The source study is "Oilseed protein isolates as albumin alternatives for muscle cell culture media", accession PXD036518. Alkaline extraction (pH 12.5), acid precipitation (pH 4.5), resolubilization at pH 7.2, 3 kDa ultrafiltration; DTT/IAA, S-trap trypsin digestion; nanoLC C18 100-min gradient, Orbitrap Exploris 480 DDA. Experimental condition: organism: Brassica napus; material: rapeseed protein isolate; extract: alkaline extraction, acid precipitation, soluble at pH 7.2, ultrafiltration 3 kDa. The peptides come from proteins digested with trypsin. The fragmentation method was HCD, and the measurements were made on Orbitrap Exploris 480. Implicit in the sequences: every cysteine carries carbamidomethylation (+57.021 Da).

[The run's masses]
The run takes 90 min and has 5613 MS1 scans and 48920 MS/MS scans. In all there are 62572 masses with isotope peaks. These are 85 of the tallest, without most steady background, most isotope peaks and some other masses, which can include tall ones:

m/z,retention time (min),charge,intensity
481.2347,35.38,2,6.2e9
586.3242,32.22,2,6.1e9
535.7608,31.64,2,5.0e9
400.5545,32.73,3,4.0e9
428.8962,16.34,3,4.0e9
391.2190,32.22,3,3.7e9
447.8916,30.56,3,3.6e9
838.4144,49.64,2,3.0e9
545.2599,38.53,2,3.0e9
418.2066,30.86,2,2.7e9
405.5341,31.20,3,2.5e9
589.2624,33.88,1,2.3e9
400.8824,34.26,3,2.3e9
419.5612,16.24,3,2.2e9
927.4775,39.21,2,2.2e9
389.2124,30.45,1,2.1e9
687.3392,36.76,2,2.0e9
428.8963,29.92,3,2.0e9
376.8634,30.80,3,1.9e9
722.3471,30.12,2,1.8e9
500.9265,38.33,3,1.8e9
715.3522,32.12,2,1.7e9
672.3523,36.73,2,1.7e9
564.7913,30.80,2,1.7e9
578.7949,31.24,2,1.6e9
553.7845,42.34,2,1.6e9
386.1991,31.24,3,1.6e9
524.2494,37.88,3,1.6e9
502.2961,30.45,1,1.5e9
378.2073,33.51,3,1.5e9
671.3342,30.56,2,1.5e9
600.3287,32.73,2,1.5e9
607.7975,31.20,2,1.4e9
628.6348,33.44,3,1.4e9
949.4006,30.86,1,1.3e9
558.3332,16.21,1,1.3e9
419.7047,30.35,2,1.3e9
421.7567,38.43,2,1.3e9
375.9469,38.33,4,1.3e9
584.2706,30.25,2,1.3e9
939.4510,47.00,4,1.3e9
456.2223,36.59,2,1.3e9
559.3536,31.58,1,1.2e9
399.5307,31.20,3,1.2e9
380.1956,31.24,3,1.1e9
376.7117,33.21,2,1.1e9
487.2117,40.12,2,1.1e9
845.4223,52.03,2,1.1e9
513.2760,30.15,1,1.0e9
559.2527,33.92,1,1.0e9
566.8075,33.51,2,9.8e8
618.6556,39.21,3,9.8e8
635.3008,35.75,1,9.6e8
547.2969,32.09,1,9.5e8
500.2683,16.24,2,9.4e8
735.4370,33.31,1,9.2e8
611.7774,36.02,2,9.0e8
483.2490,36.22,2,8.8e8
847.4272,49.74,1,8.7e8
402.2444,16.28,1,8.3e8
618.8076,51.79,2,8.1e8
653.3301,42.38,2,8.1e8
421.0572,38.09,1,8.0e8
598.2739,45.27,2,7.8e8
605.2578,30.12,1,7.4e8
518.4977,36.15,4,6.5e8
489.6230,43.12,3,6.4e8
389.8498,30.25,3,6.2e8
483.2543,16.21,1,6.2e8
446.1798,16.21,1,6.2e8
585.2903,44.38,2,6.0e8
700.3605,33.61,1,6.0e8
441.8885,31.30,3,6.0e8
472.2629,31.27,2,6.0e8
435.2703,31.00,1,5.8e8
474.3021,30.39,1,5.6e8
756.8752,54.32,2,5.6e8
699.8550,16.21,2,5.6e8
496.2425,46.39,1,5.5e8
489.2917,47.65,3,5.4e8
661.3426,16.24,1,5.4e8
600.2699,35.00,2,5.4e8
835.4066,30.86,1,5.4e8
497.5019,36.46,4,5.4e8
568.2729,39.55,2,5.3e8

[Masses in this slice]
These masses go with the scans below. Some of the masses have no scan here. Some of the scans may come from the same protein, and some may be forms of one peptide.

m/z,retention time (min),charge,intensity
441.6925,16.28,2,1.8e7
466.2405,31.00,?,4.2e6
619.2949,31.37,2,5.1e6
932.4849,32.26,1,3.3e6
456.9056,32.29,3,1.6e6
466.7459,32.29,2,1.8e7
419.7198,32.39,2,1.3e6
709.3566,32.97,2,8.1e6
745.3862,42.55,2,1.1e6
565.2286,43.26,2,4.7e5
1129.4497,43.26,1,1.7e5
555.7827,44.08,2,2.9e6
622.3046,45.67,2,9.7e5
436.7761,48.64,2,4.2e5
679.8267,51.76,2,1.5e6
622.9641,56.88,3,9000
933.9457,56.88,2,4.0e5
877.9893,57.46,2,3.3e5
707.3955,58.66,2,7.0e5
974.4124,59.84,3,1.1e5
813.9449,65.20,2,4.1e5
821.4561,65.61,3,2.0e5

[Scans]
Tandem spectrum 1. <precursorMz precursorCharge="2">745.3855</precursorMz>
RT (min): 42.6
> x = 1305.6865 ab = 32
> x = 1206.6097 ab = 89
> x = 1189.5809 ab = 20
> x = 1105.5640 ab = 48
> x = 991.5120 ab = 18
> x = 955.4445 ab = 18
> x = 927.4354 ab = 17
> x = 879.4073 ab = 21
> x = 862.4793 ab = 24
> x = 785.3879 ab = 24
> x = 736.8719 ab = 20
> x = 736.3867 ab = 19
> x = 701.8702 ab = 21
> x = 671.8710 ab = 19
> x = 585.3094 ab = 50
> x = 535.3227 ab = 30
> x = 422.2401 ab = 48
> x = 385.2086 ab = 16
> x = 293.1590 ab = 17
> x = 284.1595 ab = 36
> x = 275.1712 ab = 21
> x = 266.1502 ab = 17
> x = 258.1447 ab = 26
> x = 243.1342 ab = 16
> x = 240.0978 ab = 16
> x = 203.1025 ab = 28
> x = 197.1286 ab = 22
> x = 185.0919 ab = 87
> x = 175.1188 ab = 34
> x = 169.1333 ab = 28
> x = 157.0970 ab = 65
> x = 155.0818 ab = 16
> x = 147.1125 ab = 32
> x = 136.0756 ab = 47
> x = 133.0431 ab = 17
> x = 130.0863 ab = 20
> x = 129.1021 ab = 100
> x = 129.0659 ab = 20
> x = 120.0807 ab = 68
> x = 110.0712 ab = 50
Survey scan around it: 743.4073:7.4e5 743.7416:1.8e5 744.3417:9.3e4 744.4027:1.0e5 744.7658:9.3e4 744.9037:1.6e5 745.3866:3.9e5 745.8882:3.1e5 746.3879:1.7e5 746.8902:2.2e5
Possible identities:
* SPVTNENNVLFQK 0.99
Ions assigned: y1-H2O+ at 129.1021; y10+ at 1206.6097; b2+ at 185.0919; immonium F at 120.0807; a2+ at 157.0970; y3+ at 422.2401; y9+ at 1105.5640; b3+ at 284.1595; y1+ at 147.1125; y11+ at 1305.6865; y4+ at 535.3227; internal PV-CO at 169.1333; y2-NH3+ at 258.1447; y7+ at 862.4793; internal PV at 197.1286; y12++ at 701.8702; y2+ at 275.1712; y1-NH3+ at 130.0863; y10-NH3+ at 1189.5809; precursor-NH3++ at 736.8719; precursor-H2O++ at 736.3867; b9+ at 955.4445; y8+ at 991.5120; b3-H2O+ at 266.1502; b4+ at 385.2086

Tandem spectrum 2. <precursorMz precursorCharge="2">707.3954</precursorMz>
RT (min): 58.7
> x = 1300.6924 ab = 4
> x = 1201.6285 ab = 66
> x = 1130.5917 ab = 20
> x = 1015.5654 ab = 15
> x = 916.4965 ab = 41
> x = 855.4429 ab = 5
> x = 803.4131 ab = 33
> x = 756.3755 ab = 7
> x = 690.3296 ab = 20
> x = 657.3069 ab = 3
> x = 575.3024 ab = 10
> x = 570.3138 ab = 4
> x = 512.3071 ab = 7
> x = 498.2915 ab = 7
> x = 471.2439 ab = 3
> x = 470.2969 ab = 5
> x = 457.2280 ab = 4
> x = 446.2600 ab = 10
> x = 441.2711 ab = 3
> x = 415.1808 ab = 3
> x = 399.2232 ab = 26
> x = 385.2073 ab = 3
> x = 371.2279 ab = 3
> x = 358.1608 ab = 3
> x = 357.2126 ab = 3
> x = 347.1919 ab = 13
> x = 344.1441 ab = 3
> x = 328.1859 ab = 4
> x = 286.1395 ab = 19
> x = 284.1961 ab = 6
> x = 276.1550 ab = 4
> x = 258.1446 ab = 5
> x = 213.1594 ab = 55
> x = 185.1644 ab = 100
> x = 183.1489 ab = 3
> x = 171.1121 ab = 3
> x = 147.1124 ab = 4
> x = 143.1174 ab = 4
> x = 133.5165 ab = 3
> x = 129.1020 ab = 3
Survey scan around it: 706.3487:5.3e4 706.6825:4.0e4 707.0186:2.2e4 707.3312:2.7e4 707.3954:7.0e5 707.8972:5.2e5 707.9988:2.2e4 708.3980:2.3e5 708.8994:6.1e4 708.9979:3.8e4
Possible identities:
* LVADVLLDEVAEK 0.99
Ions assigned: a2+ at 185.1644; y11+ at 1201.6285; b2+ at 213.1594; y8+ at 916.4965; y7+ at 803.4131; b4+ at 399.2232; y6+ at 690.3296; y10+ at 1130.5917; internal VAD at 286.1395; y9+ at 1015.5654; y3+ at 347.1919; y5+ at 575.3024; y4+ at 446.2600; b5+ at 498.2915; b3+ at 284.1961; a5+ at 470.2969; y2-H2O+ at 258.1446; y1+ at 147.1124; y12+ at 1300.6924; y2+ at 276.1550; internal DVL at 328.1859; internal LDEV at 457.2280; internal VA-CO at 143.1174; a4+ at 371.2279; internal VADV at 385.2073; y1-H2O+ at 129.1020; internal LLDE at 471.2439; internal DEVA at 415.1808; internal VA at 171.1121; internal LDE at 358.1608; internal DVLL at 441.2711; internal DEV at 344.1441

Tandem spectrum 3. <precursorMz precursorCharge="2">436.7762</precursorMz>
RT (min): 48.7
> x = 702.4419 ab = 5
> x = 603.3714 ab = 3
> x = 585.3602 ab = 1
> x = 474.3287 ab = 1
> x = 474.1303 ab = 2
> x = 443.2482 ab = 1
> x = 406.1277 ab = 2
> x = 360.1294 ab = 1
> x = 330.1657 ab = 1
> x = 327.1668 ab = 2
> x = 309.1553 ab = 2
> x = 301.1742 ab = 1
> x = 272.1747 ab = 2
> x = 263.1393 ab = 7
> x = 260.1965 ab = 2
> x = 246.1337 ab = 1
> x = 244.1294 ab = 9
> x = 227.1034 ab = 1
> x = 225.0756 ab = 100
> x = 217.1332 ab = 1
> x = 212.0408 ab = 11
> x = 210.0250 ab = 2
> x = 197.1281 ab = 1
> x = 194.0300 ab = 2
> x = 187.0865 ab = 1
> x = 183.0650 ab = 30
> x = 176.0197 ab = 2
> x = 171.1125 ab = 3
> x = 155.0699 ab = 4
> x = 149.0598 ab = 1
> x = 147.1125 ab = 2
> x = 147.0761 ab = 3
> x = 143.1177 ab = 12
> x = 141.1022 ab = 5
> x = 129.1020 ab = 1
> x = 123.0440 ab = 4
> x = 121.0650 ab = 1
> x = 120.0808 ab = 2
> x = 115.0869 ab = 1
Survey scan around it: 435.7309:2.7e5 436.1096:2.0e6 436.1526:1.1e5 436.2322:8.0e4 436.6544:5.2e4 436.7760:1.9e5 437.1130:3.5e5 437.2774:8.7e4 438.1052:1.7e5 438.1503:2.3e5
Possible identities:
* GIVETILK 0.85
Ions assigned: a2+ at 143.1177; y6+ at 702.4419; b2+ at 171.1125; y5+ at 603.3714; y1+ at 147.1125; y2+ at 260.1965; y1-H2O+ at 129.1020; y4+ at 474.3287; y5-H2O+ at 585.3602

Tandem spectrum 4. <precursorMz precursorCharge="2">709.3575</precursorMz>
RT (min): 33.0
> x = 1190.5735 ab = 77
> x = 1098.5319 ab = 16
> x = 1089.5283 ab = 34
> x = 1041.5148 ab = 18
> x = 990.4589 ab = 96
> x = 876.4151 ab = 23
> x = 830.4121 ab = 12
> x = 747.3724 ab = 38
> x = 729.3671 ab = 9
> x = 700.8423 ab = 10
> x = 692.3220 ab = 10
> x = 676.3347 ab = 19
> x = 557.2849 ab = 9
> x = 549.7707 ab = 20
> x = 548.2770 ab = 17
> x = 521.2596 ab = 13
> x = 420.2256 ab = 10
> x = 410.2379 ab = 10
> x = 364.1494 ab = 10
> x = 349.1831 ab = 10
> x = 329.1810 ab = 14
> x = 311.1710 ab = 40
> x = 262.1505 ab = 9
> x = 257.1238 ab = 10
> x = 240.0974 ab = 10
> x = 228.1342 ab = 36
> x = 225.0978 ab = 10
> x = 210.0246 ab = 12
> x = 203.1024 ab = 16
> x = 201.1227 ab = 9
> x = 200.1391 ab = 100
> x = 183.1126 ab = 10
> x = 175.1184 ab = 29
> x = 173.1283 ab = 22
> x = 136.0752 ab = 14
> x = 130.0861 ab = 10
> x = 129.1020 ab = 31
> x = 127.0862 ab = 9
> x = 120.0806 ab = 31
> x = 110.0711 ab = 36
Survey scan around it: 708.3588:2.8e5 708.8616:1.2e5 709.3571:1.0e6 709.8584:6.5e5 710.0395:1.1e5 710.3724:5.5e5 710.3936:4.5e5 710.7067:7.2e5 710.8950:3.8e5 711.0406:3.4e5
Possible identities:
* NITVNEAQAQSSR 0.99
Ions assigned: a2+ at 200.1391; y9+ at 990.4589; y11+ at 1190.5735; b3-H2O+ at 311.1710; y7+ at 747.3724; b2+ at 228.1342; y10+ at 1089.5283; y1+ at 175.1184; y8+ at 876.4151; internal TV-CO at 173.1283; y6+ at 676.3347; y5+ at 548.2770; b3+ at 329.1810; y3+ at 349.1831; b4-H2O+ at 410.2379; internal TV-H2O at 183.1126; precursor-NH3++ at 700.8423; y7-H2O+ at 729.3671; internal TV at 201.1227; y2+ at 262.1505

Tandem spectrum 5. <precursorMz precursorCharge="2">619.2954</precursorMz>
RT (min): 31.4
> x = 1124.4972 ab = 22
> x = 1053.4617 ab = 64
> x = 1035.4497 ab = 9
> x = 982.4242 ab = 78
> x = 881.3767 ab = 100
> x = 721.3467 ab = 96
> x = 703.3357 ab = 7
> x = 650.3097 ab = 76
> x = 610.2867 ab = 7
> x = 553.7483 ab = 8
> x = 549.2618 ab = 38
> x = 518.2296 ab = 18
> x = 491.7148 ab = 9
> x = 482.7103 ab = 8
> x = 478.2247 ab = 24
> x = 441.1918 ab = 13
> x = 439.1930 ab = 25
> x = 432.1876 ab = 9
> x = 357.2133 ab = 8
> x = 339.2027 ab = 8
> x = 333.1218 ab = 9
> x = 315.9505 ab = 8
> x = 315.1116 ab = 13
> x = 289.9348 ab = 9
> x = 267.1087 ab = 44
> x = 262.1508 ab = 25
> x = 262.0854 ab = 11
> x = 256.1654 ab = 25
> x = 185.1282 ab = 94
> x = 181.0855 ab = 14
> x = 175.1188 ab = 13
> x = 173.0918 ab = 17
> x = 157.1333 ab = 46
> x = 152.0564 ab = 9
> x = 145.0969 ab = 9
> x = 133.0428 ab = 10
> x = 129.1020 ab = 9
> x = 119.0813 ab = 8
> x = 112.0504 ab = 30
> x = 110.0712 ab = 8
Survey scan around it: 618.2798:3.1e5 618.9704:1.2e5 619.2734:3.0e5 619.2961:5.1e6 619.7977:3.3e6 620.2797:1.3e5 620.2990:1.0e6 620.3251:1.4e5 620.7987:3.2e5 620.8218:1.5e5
Possible identities:
* LAATCATASESR 0.99
Ions assigned: y8+ at 881.3767; y7+ at 721.3467; b2+ at 185.1282; y9+ at 982.4242; y6+ at 650.3097; y10+ at 1053.4617; a2+ at 157.1333; y5+ at 549.2618; b3+ at 256.1654; y2+ at 262.1508; y4+ at 478.2247; y11+ at 1124.4972; y10-H2O++ at 518.2296; internal AT at 173.0918; y1+ at 175.1188; y8++ at 441.1918; internal ATC-H2O at 315.1116; internal TC at 262.0854; immonium C(cam) at 133.0428; internal ATC at 333.1218; y8-H2O++ at 432.1876; y10-H2O+ at 1035.4497; y9++ at 491.7148; internal AT-CO at 145.0969; b4-H2O+ at 339.2027; b4+ at 357.2133; y11-H2O++ at 553.7483; y9-H2O++ at 482.7103; y7-H2O+ at 703.3357; precursor-H2O++ at 610.2867

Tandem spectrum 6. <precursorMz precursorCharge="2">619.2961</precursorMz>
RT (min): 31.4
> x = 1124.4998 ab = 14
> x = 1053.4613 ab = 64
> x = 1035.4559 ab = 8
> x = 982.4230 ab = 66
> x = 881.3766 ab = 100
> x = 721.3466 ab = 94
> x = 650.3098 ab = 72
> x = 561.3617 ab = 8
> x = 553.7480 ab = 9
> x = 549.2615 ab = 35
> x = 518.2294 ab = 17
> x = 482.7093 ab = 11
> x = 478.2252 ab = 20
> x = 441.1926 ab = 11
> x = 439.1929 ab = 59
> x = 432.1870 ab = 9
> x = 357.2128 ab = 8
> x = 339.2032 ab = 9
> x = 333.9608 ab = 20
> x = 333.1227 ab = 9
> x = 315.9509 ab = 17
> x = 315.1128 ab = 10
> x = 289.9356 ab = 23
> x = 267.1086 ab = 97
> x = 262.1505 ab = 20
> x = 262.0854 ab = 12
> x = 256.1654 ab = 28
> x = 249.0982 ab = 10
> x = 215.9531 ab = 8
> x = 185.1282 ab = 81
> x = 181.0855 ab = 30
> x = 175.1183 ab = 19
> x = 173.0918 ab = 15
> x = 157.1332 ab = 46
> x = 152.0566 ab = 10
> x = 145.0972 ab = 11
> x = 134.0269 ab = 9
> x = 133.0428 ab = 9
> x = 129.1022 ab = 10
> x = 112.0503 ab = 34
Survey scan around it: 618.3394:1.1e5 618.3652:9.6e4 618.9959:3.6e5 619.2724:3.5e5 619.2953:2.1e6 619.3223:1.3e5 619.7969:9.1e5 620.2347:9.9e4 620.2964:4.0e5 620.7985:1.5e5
The same precursor as scan 5 and at about the same time. Shared peaks include that scan's y5+, y6+, y7+, y8+, y8++, y9+, y10+ and y11+.
Possible identities:
* LAATCATASESR 0.99
Ions assigned: y8+ at 881.3766; y7+ at 721.3466; b2+ at 185.1282; y6+ at 650.3098; y9+ at 982.4230; y10+ at 1053.4613; a2+ at 157.1332; y5+ at 549.2615; b3+ at 256.1654; y2+ at 262.1505; y4+ at 478.2252; y1+ at 175.1183; y10-H2O++ at 518.2294; internal AT at 173.0918; y11+ at 1124.4998; internal TC at 262.0854; y8++ at 441.1926; y9-H2O++ at 482.7093; internal AT-CO at 145.0972; internal ATC-H2O at 315.1128; internal ATC at 333.1227; immonium C(cam) at 133.0428; y8-H2O++ at 432.1870; b4-H2O+ at 339.2032; y11-H2O++ at 553.7480; y10-H2O+ at 1035.4559; b4+ at 357.2128

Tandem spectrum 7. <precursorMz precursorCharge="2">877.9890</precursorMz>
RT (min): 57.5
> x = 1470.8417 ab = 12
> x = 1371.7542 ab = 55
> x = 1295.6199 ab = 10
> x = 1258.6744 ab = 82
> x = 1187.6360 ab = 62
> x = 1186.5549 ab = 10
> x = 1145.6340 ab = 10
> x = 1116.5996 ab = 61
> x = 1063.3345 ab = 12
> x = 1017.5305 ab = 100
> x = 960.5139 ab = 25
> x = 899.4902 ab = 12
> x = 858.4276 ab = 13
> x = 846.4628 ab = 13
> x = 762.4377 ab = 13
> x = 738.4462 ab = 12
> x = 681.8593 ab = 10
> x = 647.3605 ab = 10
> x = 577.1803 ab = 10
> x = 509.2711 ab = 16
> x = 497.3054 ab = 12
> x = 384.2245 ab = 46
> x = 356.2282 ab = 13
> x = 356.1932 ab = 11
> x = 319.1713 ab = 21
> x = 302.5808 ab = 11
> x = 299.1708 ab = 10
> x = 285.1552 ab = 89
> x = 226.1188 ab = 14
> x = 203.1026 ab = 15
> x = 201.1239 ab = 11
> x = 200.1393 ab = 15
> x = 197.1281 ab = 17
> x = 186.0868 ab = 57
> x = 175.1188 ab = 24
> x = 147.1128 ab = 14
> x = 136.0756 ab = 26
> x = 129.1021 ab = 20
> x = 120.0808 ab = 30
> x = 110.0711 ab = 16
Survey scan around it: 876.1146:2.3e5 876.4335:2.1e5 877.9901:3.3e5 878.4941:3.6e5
Possible identities:
* ANVVIAAVGNSLEVVGSR 0.99
Ions assigned: y10+ at 1017.5305; b3+ at 285.1552; y13+ at 1258.6744; y12+ at 1187.6360; y11+ at 1116.5996; b2+ at 186.0868; y14+ at 1371.7542; b4+ at 384.2245; y9+ at 960.5139; y1+ at 175.1188; y3+ at 319.1713; y10++ at 509.2711; a4+ at 356.2282; y8+ at 846.4628; y15+ at 1470.8417; b8+ at 738.4462; b5+ at 497.3054; internal SL at 201.1239; internal AAVG at 299.1708

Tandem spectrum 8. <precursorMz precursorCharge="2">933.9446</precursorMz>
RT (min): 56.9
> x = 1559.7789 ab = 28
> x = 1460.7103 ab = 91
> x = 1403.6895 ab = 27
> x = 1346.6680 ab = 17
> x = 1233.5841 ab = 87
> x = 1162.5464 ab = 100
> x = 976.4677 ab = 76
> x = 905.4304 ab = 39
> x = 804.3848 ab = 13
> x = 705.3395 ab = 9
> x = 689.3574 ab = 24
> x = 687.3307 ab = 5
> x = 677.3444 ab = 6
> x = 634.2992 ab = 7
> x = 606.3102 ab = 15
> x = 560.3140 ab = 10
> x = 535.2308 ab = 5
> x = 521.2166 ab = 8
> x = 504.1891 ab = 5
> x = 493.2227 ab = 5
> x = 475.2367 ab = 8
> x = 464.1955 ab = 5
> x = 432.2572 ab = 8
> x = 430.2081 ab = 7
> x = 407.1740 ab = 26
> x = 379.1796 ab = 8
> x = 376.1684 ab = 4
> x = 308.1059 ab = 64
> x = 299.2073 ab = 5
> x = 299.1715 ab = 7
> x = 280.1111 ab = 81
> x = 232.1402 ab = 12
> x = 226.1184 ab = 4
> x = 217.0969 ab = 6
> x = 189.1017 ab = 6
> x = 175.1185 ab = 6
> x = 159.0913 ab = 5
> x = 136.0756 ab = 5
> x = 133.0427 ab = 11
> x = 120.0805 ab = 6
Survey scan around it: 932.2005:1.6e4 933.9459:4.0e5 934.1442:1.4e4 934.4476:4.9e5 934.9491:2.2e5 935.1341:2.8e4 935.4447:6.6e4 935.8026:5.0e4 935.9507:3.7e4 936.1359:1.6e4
Possible identities:
* CFVGGLAWATDEQSLGR 0.99
Ions assigned: y10+ at 1162.5464; y14+ at 1460.7103; y11+ at 1233.5841; a2+ at 280.1111; y9+ at 976.4677; b2+ at 308.1059; y8+ at 905.4304; y15+ at 1559.7789; y13+ at 1403.6895; b3+ at 407.1740; y6+ at 689.3574; y12+ at 1346.6680; a6+ at 606.3102; y7+ at 804.3848; y2+ at 232.1402; a1+ at 133.0427; y5+ at 560.3140; b7+ at 705.3395; y4+ at 432.2572; a3+ at 379.1796; b5+ at 521.2166; internal AWAT at 430.2081; b6+ at 634.2992; internal GGLA at 299.1715; a7+ at 677.3444; immonium F at 120.0805; y1+ at 175.1185; b4+ at 464.1955; a5+ at 493.2227; immonium W at 159.0913; b7-H2O+ at 687.3307

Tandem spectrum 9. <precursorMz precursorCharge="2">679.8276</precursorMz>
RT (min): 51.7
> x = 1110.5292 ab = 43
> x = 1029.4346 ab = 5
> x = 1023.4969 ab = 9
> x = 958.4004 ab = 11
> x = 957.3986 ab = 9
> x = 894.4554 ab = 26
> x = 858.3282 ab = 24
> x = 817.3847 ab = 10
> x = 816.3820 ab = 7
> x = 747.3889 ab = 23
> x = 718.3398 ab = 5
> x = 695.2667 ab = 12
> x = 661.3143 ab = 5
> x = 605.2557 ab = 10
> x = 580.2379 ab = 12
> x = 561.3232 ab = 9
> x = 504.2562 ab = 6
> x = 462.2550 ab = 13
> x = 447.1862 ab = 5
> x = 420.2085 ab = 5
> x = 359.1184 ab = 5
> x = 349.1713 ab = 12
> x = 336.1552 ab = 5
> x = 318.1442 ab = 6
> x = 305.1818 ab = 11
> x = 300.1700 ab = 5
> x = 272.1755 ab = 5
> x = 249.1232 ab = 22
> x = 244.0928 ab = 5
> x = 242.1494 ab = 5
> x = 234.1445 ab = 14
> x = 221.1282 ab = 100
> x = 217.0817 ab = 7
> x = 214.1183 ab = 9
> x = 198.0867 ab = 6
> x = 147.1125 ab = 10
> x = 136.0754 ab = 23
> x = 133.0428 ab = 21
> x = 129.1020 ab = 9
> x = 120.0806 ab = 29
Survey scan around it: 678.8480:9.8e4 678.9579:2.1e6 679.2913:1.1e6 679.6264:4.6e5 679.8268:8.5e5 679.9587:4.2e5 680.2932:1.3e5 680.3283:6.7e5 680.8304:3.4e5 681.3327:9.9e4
Possible identities:
* TFSEFGEVLDSK 0.99
Ions assigned: a2+ at 221.1282; y10+ at 1110.5292; immonium F at 120.0806; y8+ at 894.4554; y7+ at 747.3889; b2+ at 249.1232; y2+ at 234.1445; y4+ at 462.2550; y3+ at 349.1713; y1+ at 147.1125; y5+ at 561.3232; y1-H2O+ at 129.1020; y9+ at 1023.4969; internal SE at 217.0817; b3-H2O+ at 318.1442; b3+ at 336.1552; b4-H2O+ at 447.1862
Apparently also in the isolation window: VNEDFLQCAVYDCDSAK (3+), giving b2+ at 214.1183; y3+ at 305.1818; y4+ at 420.2085; y5+ at 580.2379; b5+ at 605.2557; y6+ at 695.2667; b6+ at 718.3398; y7+ at 858.3282; y8+ at 957.3986

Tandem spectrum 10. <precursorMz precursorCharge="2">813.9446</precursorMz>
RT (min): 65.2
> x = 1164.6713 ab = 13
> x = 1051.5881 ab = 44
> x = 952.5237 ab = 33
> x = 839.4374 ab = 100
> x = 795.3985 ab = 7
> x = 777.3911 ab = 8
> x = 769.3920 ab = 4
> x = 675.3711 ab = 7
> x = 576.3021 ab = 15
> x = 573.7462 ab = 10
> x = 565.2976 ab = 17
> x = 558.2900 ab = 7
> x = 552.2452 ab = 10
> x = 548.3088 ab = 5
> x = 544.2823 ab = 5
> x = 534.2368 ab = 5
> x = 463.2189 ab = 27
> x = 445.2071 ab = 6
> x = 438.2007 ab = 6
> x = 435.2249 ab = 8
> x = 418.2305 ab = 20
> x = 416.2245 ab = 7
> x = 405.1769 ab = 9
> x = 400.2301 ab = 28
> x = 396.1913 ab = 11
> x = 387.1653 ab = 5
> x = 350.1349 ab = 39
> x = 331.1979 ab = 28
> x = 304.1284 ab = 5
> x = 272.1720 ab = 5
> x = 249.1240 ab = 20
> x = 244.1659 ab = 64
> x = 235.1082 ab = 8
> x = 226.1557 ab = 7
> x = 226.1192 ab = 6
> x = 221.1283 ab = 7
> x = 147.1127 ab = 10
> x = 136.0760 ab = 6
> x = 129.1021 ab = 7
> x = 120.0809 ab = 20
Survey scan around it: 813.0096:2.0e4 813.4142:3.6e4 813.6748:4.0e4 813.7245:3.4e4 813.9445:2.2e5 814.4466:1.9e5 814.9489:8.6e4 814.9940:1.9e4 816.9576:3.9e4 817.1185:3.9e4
Possible identities:
* SFDLIVLPGGLN[Deamidated]GAPR 0.95
Ions assigned: y9+ at 839.4374; y11+ at 1051.5881; b3+ at 350.1349; y10+ at 952.5237; y4+ at 400.2301; b4+ at 463.2189; immonium F at 120.0809; b5+ at 576.3021; y12+ at 1164.6713; b2+ at 235.1082; a4+ at 435.2249; b5-H2O+ at 558.2900; b6+ at 675.3711; internal GAP at 226.1192; b4-H2O+ at 445.2071; y2+ at 272.1720; a5+ at 548.3088

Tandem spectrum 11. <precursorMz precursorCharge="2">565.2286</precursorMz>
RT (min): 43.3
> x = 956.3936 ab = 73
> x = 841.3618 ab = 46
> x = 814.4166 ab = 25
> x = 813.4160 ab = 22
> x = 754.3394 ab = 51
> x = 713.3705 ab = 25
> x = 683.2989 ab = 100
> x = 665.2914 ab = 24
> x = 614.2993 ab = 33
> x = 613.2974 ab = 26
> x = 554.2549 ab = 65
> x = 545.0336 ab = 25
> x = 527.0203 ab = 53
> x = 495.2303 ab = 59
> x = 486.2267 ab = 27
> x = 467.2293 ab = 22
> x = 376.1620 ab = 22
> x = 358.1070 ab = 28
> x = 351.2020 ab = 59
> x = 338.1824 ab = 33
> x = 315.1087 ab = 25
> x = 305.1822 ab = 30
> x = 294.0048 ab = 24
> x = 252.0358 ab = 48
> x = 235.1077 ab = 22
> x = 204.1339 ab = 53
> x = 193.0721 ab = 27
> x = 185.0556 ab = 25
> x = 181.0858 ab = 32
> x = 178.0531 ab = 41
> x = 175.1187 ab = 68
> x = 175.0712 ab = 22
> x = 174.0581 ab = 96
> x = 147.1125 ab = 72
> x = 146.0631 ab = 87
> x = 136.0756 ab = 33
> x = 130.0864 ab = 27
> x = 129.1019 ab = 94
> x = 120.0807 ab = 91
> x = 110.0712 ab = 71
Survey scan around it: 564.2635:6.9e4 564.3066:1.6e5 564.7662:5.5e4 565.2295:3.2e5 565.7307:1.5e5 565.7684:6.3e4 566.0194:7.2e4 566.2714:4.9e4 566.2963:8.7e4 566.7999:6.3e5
Possible identities:
* [Acetyl]-MDSAESEYR 0.99
Ions assigned: y5+ at 683.2989; b1+ at 174.0581; a1+ at 146.0631; y8+ at 956.3936; y1+ at 175.1187; y4+ at 554.2549; y6+ at 754.3394; y7+ at 841.3618; y2+ at 338.1824; immonium Y at 136.0756; b3-H2O+ at 358.1070; y5-H2O+ at 665.2914; y3+ at 467.2293

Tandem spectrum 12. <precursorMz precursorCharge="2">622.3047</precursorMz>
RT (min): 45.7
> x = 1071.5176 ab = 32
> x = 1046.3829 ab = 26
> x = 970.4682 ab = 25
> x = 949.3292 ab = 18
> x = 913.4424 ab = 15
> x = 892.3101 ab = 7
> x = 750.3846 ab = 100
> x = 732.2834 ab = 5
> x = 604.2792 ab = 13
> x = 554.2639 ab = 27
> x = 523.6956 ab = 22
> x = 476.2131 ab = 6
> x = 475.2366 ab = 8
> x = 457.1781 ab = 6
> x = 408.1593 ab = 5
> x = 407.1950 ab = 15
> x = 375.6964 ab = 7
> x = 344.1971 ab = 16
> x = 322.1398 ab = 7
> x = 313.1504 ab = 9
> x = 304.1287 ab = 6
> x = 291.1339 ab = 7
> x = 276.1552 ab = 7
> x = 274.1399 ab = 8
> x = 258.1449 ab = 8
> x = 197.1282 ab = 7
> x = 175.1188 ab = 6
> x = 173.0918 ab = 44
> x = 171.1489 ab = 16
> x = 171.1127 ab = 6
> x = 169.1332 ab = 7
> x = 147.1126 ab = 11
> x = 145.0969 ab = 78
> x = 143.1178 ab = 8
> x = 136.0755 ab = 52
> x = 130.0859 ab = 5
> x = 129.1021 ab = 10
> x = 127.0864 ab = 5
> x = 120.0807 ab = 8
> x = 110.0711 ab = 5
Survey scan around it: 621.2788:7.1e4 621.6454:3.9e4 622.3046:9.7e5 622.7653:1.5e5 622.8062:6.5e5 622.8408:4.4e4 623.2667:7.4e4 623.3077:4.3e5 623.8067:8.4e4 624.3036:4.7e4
Possible identities:
* TATGYPVFMEK 0.99
Ions assigned: y6+ at 750.3846; a2+ at 145.0969; immonium Y at 136.0755; b2+ at 173.0918; y9+ at 1071.5176; y4+ at 554.2639; y8+ at 970.4682; internal PVF at 344.1971; y3+ at 407.1950; y7+ at 913.4424; internal PVFME at 604.2792; y1+ at 147.1126; y1-H2O+ at 129.1021; b4-H2O+ at 313.1504; immonium F at 120.0807; internal PVFM at 475.2366; y2-H2O+ at 258.1449; b3+ at 274.1399; internal PV-CO at 169.1332; y2+ at 276.1552; internal PV at 197.1282; y6++ at 375.6964; internal TGY at 322.1398; internal TGY-H2O at 304.1287; b5-H2O+ at 476.2131; y1-NH3+ at 130.0859; internal FME at 408.1593

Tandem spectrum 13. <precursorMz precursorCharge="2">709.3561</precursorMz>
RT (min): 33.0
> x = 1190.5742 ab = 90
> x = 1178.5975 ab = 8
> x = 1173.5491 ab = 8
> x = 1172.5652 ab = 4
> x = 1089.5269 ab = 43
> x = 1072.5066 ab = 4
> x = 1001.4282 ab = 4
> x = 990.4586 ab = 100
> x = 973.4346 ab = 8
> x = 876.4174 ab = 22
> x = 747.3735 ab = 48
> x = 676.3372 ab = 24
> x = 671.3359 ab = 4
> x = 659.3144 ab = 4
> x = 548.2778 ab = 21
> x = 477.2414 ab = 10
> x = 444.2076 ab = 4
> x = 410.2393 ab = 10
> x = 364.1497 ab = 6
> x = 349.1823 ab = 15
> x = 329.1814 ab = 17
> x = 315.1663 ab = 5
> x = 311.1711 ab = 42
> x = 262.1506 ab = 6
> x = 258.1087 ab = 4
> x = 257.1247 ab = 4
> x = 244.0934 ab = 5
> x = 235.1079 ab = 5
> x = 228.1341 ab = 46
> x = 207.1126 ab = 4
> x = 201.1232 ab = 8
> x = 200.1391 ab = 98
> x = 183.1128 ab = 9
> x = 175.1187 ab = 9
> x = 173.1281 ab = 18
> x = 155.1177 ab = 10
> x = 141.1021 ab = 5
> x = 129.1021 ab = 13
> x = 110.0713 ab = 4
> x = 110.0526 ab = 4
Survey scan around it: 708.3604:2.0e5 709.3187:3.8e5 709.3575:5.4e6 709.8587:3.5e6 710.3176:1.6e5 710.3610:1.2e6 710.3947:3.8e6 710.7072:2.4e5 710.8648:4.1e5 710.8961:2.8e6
The same precursor as scan 4 and at about the same time. The peaks in common include that scan's y3+, y5+, y6+, y7+, y8+, y9+, y10+ and y11+.
Possible identities:
* NITVNEAQAQSSR 0.99
Ions assigned: y9+ at 990.4586; a2+ at 200.1391; y11+ at 1190.5742; y7+ at 747.3735; b2+ at 228.1341; y10+ at 1089.5269; b3-H2O+ at 311.1711; y6+ at 676.3372; y8+ at 876.4174; y5+ at 548.2778; internal TV-CO at 173.1281; b3+ at 329.1814; y3+ at 349.1823; y4+ at 477.2414; b4-H2O+ at 410.2393; y1+ at 175.1187; internal TV-H2O at 183.1128; y11-NH3+ at 1173.5491; internal TV at 201.1232; y9-NH3+ at 973.4346; y2+ at 262.1506; internal TVN at 315.1663; internal NE at 244.0934; y10-NH3+ at 1072.5066; internal TVNE at 444.2076; y6-NH3+ at 659.3144; b6+ at 671.3359; y11-H2O+ at 1172.5652

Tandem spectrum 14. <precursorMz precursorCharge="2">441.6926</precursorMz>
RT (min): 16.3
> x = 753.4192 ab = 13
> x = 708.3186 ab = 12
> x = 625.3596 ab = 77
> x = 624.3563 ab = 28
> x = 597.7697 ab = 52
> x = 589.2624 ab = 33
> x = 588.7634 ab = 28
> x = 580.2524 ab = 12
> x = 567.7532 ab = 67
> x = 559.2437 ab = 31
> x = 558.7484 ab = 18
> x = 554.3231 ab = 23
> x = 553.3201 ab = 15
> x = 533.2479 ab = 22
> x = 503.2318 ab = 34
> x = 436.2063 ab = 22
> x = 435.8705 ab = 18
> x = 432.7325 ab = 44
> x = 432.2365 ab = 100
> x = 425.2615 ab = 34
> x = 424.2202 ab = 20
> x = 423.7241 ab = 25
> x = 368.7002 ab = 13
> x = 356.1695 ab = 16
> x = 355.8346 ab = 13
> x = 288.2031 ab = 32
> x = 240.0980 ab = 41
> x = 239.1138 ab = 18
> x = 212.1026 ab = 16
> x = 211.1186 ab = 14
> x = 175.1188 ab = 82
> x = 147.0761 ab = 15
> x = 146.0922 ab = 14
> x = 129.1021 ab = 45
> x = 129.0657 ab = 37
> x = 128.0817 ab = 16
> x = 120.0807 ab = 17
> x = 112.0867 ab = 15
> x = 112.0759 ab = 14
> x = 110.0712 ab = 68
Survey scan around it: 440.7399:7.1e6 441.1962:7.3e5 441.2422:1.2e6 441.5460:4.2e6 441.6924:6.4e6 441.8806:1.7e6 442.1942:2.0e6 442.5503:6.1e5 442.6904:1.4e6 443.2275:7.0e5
Possible identities:
* SSCCLQK 0.50
* SSCCAGLK 0.05
Different peptides fit this precursor.
Ions assigned under the best match: y1-H2O+ at 129.1021; a2+ at 147.0761; y5+ at 708.3186

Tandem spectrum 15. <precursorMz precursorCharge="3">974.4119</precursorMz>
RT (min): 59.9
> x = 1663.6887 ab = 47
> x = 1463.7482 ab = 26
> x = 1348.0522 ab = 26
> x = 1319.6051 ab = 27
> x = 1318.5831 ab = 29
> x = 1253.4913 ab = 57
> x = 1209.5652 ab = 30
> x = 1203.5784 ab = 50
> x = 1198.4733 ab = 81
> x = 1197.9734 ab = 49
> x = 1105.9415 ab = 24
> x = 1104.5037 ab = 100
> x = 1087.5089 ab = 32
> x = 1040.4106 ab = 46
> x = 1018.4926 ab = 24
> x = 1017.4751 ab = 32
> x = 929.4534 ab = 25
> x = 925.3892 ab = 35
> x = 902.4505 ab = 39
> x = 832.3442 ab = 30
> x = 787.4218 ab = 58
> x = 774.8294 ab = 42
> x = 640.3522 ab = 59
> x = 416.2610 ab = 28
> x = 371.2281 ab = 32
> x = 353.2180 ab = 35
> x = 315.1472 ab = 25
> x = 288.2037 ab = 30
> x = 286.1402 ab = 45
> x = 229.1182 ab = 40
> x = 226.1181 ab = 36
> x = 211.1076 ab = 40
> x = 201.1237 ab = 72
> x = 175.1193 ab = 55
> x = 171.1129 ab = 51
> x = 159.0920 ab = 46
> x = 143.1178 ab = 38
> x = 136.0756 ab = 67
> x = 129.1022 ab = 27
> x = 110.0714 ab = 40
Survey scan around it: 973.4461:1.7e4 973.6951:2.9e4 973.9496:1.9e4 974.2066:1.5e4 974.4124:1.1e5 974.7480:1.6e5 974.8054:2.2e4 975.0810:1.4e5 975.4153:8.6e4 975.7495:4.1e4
Possible identities:
* EVGLQWEDDWDDDDVSDDFSHQLR 0.99
Ions assigned: y9+ at 1104.5037; y19++ M+1 at 1198.4733; a2+ at 201.1237; y5+ at 640.3522; y6+ at 787.4218; b21++ at 1253.4913; y1+ at 175.1193; internal GL at 171.1129; y10+ at 1203.5784; y19++ at 1197.9734; y14+ at 1663.6887; y17++ at 1040.4106; immonium W at 159.0920; b3+ at 286.1402; y13++ at 774.8294; immonium H at 110.0714; b2-H2O+ at 211.1076; b2+ at 229.1182; y7+ at 902.4505; internal GL-CO at 143.1178; y15++ at 925.3892; y8+ at 1017.4751; y14++ at 832.3442; y2+ at 288.2037; y3+ at 416.2610; internal QW at 315.1472

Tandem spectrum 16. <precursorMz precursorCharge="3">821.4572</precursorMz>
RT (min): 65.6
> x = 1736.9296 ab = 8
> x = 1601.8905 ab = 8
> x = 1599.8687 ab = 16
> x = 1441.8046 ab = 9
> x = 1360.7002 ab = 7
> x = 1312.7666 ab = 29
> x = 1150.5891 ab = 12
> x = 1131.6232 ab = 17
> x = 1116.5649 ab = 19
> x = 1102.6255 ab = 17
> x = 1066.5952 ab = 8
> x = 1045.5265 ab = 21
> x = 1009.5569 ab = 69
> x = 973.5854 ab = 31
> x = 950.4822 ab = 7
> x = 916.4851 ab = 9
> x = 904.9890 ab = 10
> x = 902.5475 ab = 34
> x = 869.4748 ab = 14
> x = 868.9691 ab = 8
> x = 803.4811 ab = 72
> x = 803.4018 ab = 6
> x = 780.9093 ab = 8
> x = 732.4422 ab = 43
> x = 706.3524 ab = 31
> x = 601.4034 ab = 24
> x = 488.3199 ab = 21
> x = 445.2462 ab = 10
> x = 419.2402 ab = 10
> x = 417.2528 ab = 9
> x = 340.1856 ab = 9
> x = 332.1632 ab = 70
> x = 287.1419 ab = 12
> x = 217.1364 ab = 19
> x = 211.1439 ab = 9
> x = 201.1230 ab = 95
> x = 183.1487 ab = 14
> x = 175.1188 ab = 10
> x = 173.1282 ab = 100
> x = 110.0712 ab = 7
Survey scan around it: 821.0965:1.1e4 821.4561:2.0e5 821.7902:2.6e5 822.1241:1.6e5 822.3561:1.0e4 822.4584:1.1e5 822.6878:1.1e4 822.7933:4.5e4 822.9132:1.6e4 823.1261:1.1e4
Possible identities:
* TVMIPIAHGTEPLEAVAMITVLR 0.99
Ions assigned: a2+ at 173.1282; b2+ at 201.1230; y7+ at 803.4811; b3+ at 332.1632; y19++ at 1009.5569; y6+ at 732.4422; y8+ at 902.5475; y9+ at 973.5854; y12+ at 1312.7666; y5+ at 601.4034; y4+ at 488.3199; y10+ at 1102.6255; y21++ at 1131.6232; y15+ at 1599.8687; y16++ M+1 at 869.4748; internal IP-CO at 183.1487; b11+ at 1150.5891; b4+ at 445.2462; y1+ at 175.1188; internal PIAH at 419.2402; internal EPL at 340.1856; y13+ at 1441.8046; internal IP at 211.1439; a4+ at 417.2528; y16++ at 868.9691; b15++ at 780.9093; y16+ at 1736.9296; immonium H at 110.0712

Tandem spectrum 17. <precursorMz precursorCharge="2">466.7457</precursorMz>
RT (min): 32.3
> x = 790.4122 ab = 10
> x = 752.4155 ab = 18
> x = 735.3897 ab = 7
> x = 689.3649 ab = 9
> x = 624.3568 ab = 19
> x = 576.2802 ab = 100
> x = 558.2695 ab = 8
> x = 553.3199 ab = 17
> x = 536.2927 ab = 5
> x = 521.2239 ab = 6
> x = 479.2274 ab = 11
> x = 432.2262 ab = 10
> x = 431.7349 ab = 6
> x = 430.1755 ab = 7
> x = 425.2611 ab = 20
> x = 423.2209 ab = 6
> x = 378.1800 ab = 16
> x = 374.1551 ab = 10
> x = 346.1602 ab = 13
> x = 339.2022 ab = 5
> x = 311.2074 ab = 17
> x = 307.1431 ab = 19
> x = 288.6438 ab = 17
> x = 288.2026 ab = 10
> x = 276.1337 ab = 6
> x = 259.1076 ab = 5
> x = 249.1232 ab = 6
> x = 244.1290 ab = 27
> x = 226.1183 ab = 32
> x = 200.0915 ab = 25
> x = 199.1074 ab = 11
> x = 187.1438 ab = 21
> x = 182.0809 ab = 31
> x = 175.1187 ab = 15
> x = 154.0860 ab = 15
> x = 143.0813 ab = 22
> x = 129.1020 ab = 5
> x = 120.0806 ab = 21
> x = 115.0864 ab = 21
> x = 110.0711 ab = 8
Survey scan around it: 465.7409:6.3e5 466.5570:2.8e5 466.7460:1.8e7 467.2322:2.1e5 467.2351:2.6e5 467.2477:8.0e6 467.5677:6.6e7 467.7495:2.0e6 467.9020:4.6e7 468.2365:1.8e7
Possible identities:
* AATLPTACK 0.99
Ions assigned: y5+ at 576.2802; b3-H2O+ at 226.1183; b3+ at 244.1290; b2+ at 143.0813; a2+ at 115.0864; y2+ at 307.1431; y5++ at 288.6438; y3+ at 378.1800; y4+ at 479.2274; internal PT at 199.1074; y7+ at 790.4122; y6+ at 689.3649; y5-H2O+ at 558.2695; internal PTAC at 430.1755; y1-H2O+ at 129.1020; b4-H2O+ at 339.2022

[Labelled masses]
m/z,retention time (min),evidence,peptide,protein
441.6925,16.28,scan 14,SSCCLQK (uncertain),-
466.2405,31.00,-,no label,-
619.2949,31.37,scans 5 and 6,LAATCATASESR,DJ-1/PfpI domain-containing protein (A0ABQ7ZKS4)
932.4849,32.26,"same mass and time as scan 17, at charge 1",AATLPTACK,Bifunctional inhibitor/plant lipid transfer protein/seed storage helical domain-containing protein (A0ABQ8D0W0)
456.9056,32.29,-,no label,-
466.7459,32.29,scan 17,AATLPTACK,Bifunctional inhibitor/plant lipid transfer protein/seed storage helical domain-containing protein (A0ABQ8D0W0)
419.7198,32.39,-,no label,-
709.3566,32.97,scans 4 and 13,NITVNEAQAQSSR,a variant or close relative of RRM domain-containing protein (A0ABQ8CJU7)
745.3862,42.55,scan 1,SPVTNENNVLFQK,Pectinesterase inhibitor domain-containing protein (A0ABQ8B4N0)
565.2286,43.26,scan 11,[Acetyl]-MDSAESEYR,RRM domain-containing protein (A0ABQ8CJU7)
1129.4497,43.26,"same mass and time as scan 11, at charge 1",[Acetyl]-MDSAESEYR,RRM domain-containing protein (A0ABQ8CJU7)
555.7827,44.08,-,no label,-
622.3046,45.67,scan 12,TATGYPVFMEK,DJ-1/PfpI domain-containing protein (A0ABQ7ZKS4)
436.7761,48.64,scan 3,GIVETILK,Pectinesterase inhibitor domain-containing protein (A0ABQ8B4N0)
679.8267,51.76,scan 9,TFSEFGEVLDSK,RRM domain-containing protein (A0ABQ8CJU7)
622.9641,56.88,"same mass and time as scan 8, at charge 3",CFVGGLAWATDEQSLGR,RRM domain-containing protein (A0ABQ8CJU7)
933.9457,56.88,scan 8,CFVGGLAWATDEQSLGR,RRM domain-containing protein (A0ABQ8CJU7)
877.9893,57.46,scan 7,ANVVIAAVGNSLEVVGSR,DJ-1/PfpI domain-containing protein (A0ABQ7ZKS4)
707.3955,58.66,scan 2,LVADVLLDEVAEK,DJ-1/PfpI domain-containing protein (A0ABQ7ZKS4)
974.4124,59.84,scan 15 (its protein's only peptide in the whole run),EVGLQWEDDWDDDDVSDDFSHQLR,26S proteasome complex subunit SEM1 (A0A816X1K5) (rests on one peptide)
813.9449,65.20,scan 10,SFDLIVLPGGLN[Deamidated]GAPR,DJ-1/PfpI domain-containing protein (A0ABQ7ZKS4)
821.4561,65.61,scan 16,TVMIPIAHGTEPLEAVAMITVLR,DJ-1/PfpI domain-containing protein (A0ABQ7ZKS4)

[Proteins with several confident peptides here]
- Scans 1 and 3: 2 peptides of Pectinesterase inhibitor domain-containing protein (HID58_048783, A0ABQ8B4N0). These scans cover residues 146-153 and 219-231 of its 242 residues.
- Scans 2, 5, 6, 7, 10, 12 and 16: 6 peptides of DJ-1/PfpI domain-containing protein (HID58_068167, A0ABQ7ZKS4). These scans cover residues 7-29, 139-161, 254-271 and 275-303 of its 407 residues.
- Scans 4, 8, 9, 11 and 13: 4 peptides of RRM domain-containing protein (HID58_024970, A0ABQ8CJU7) or of its close relatives.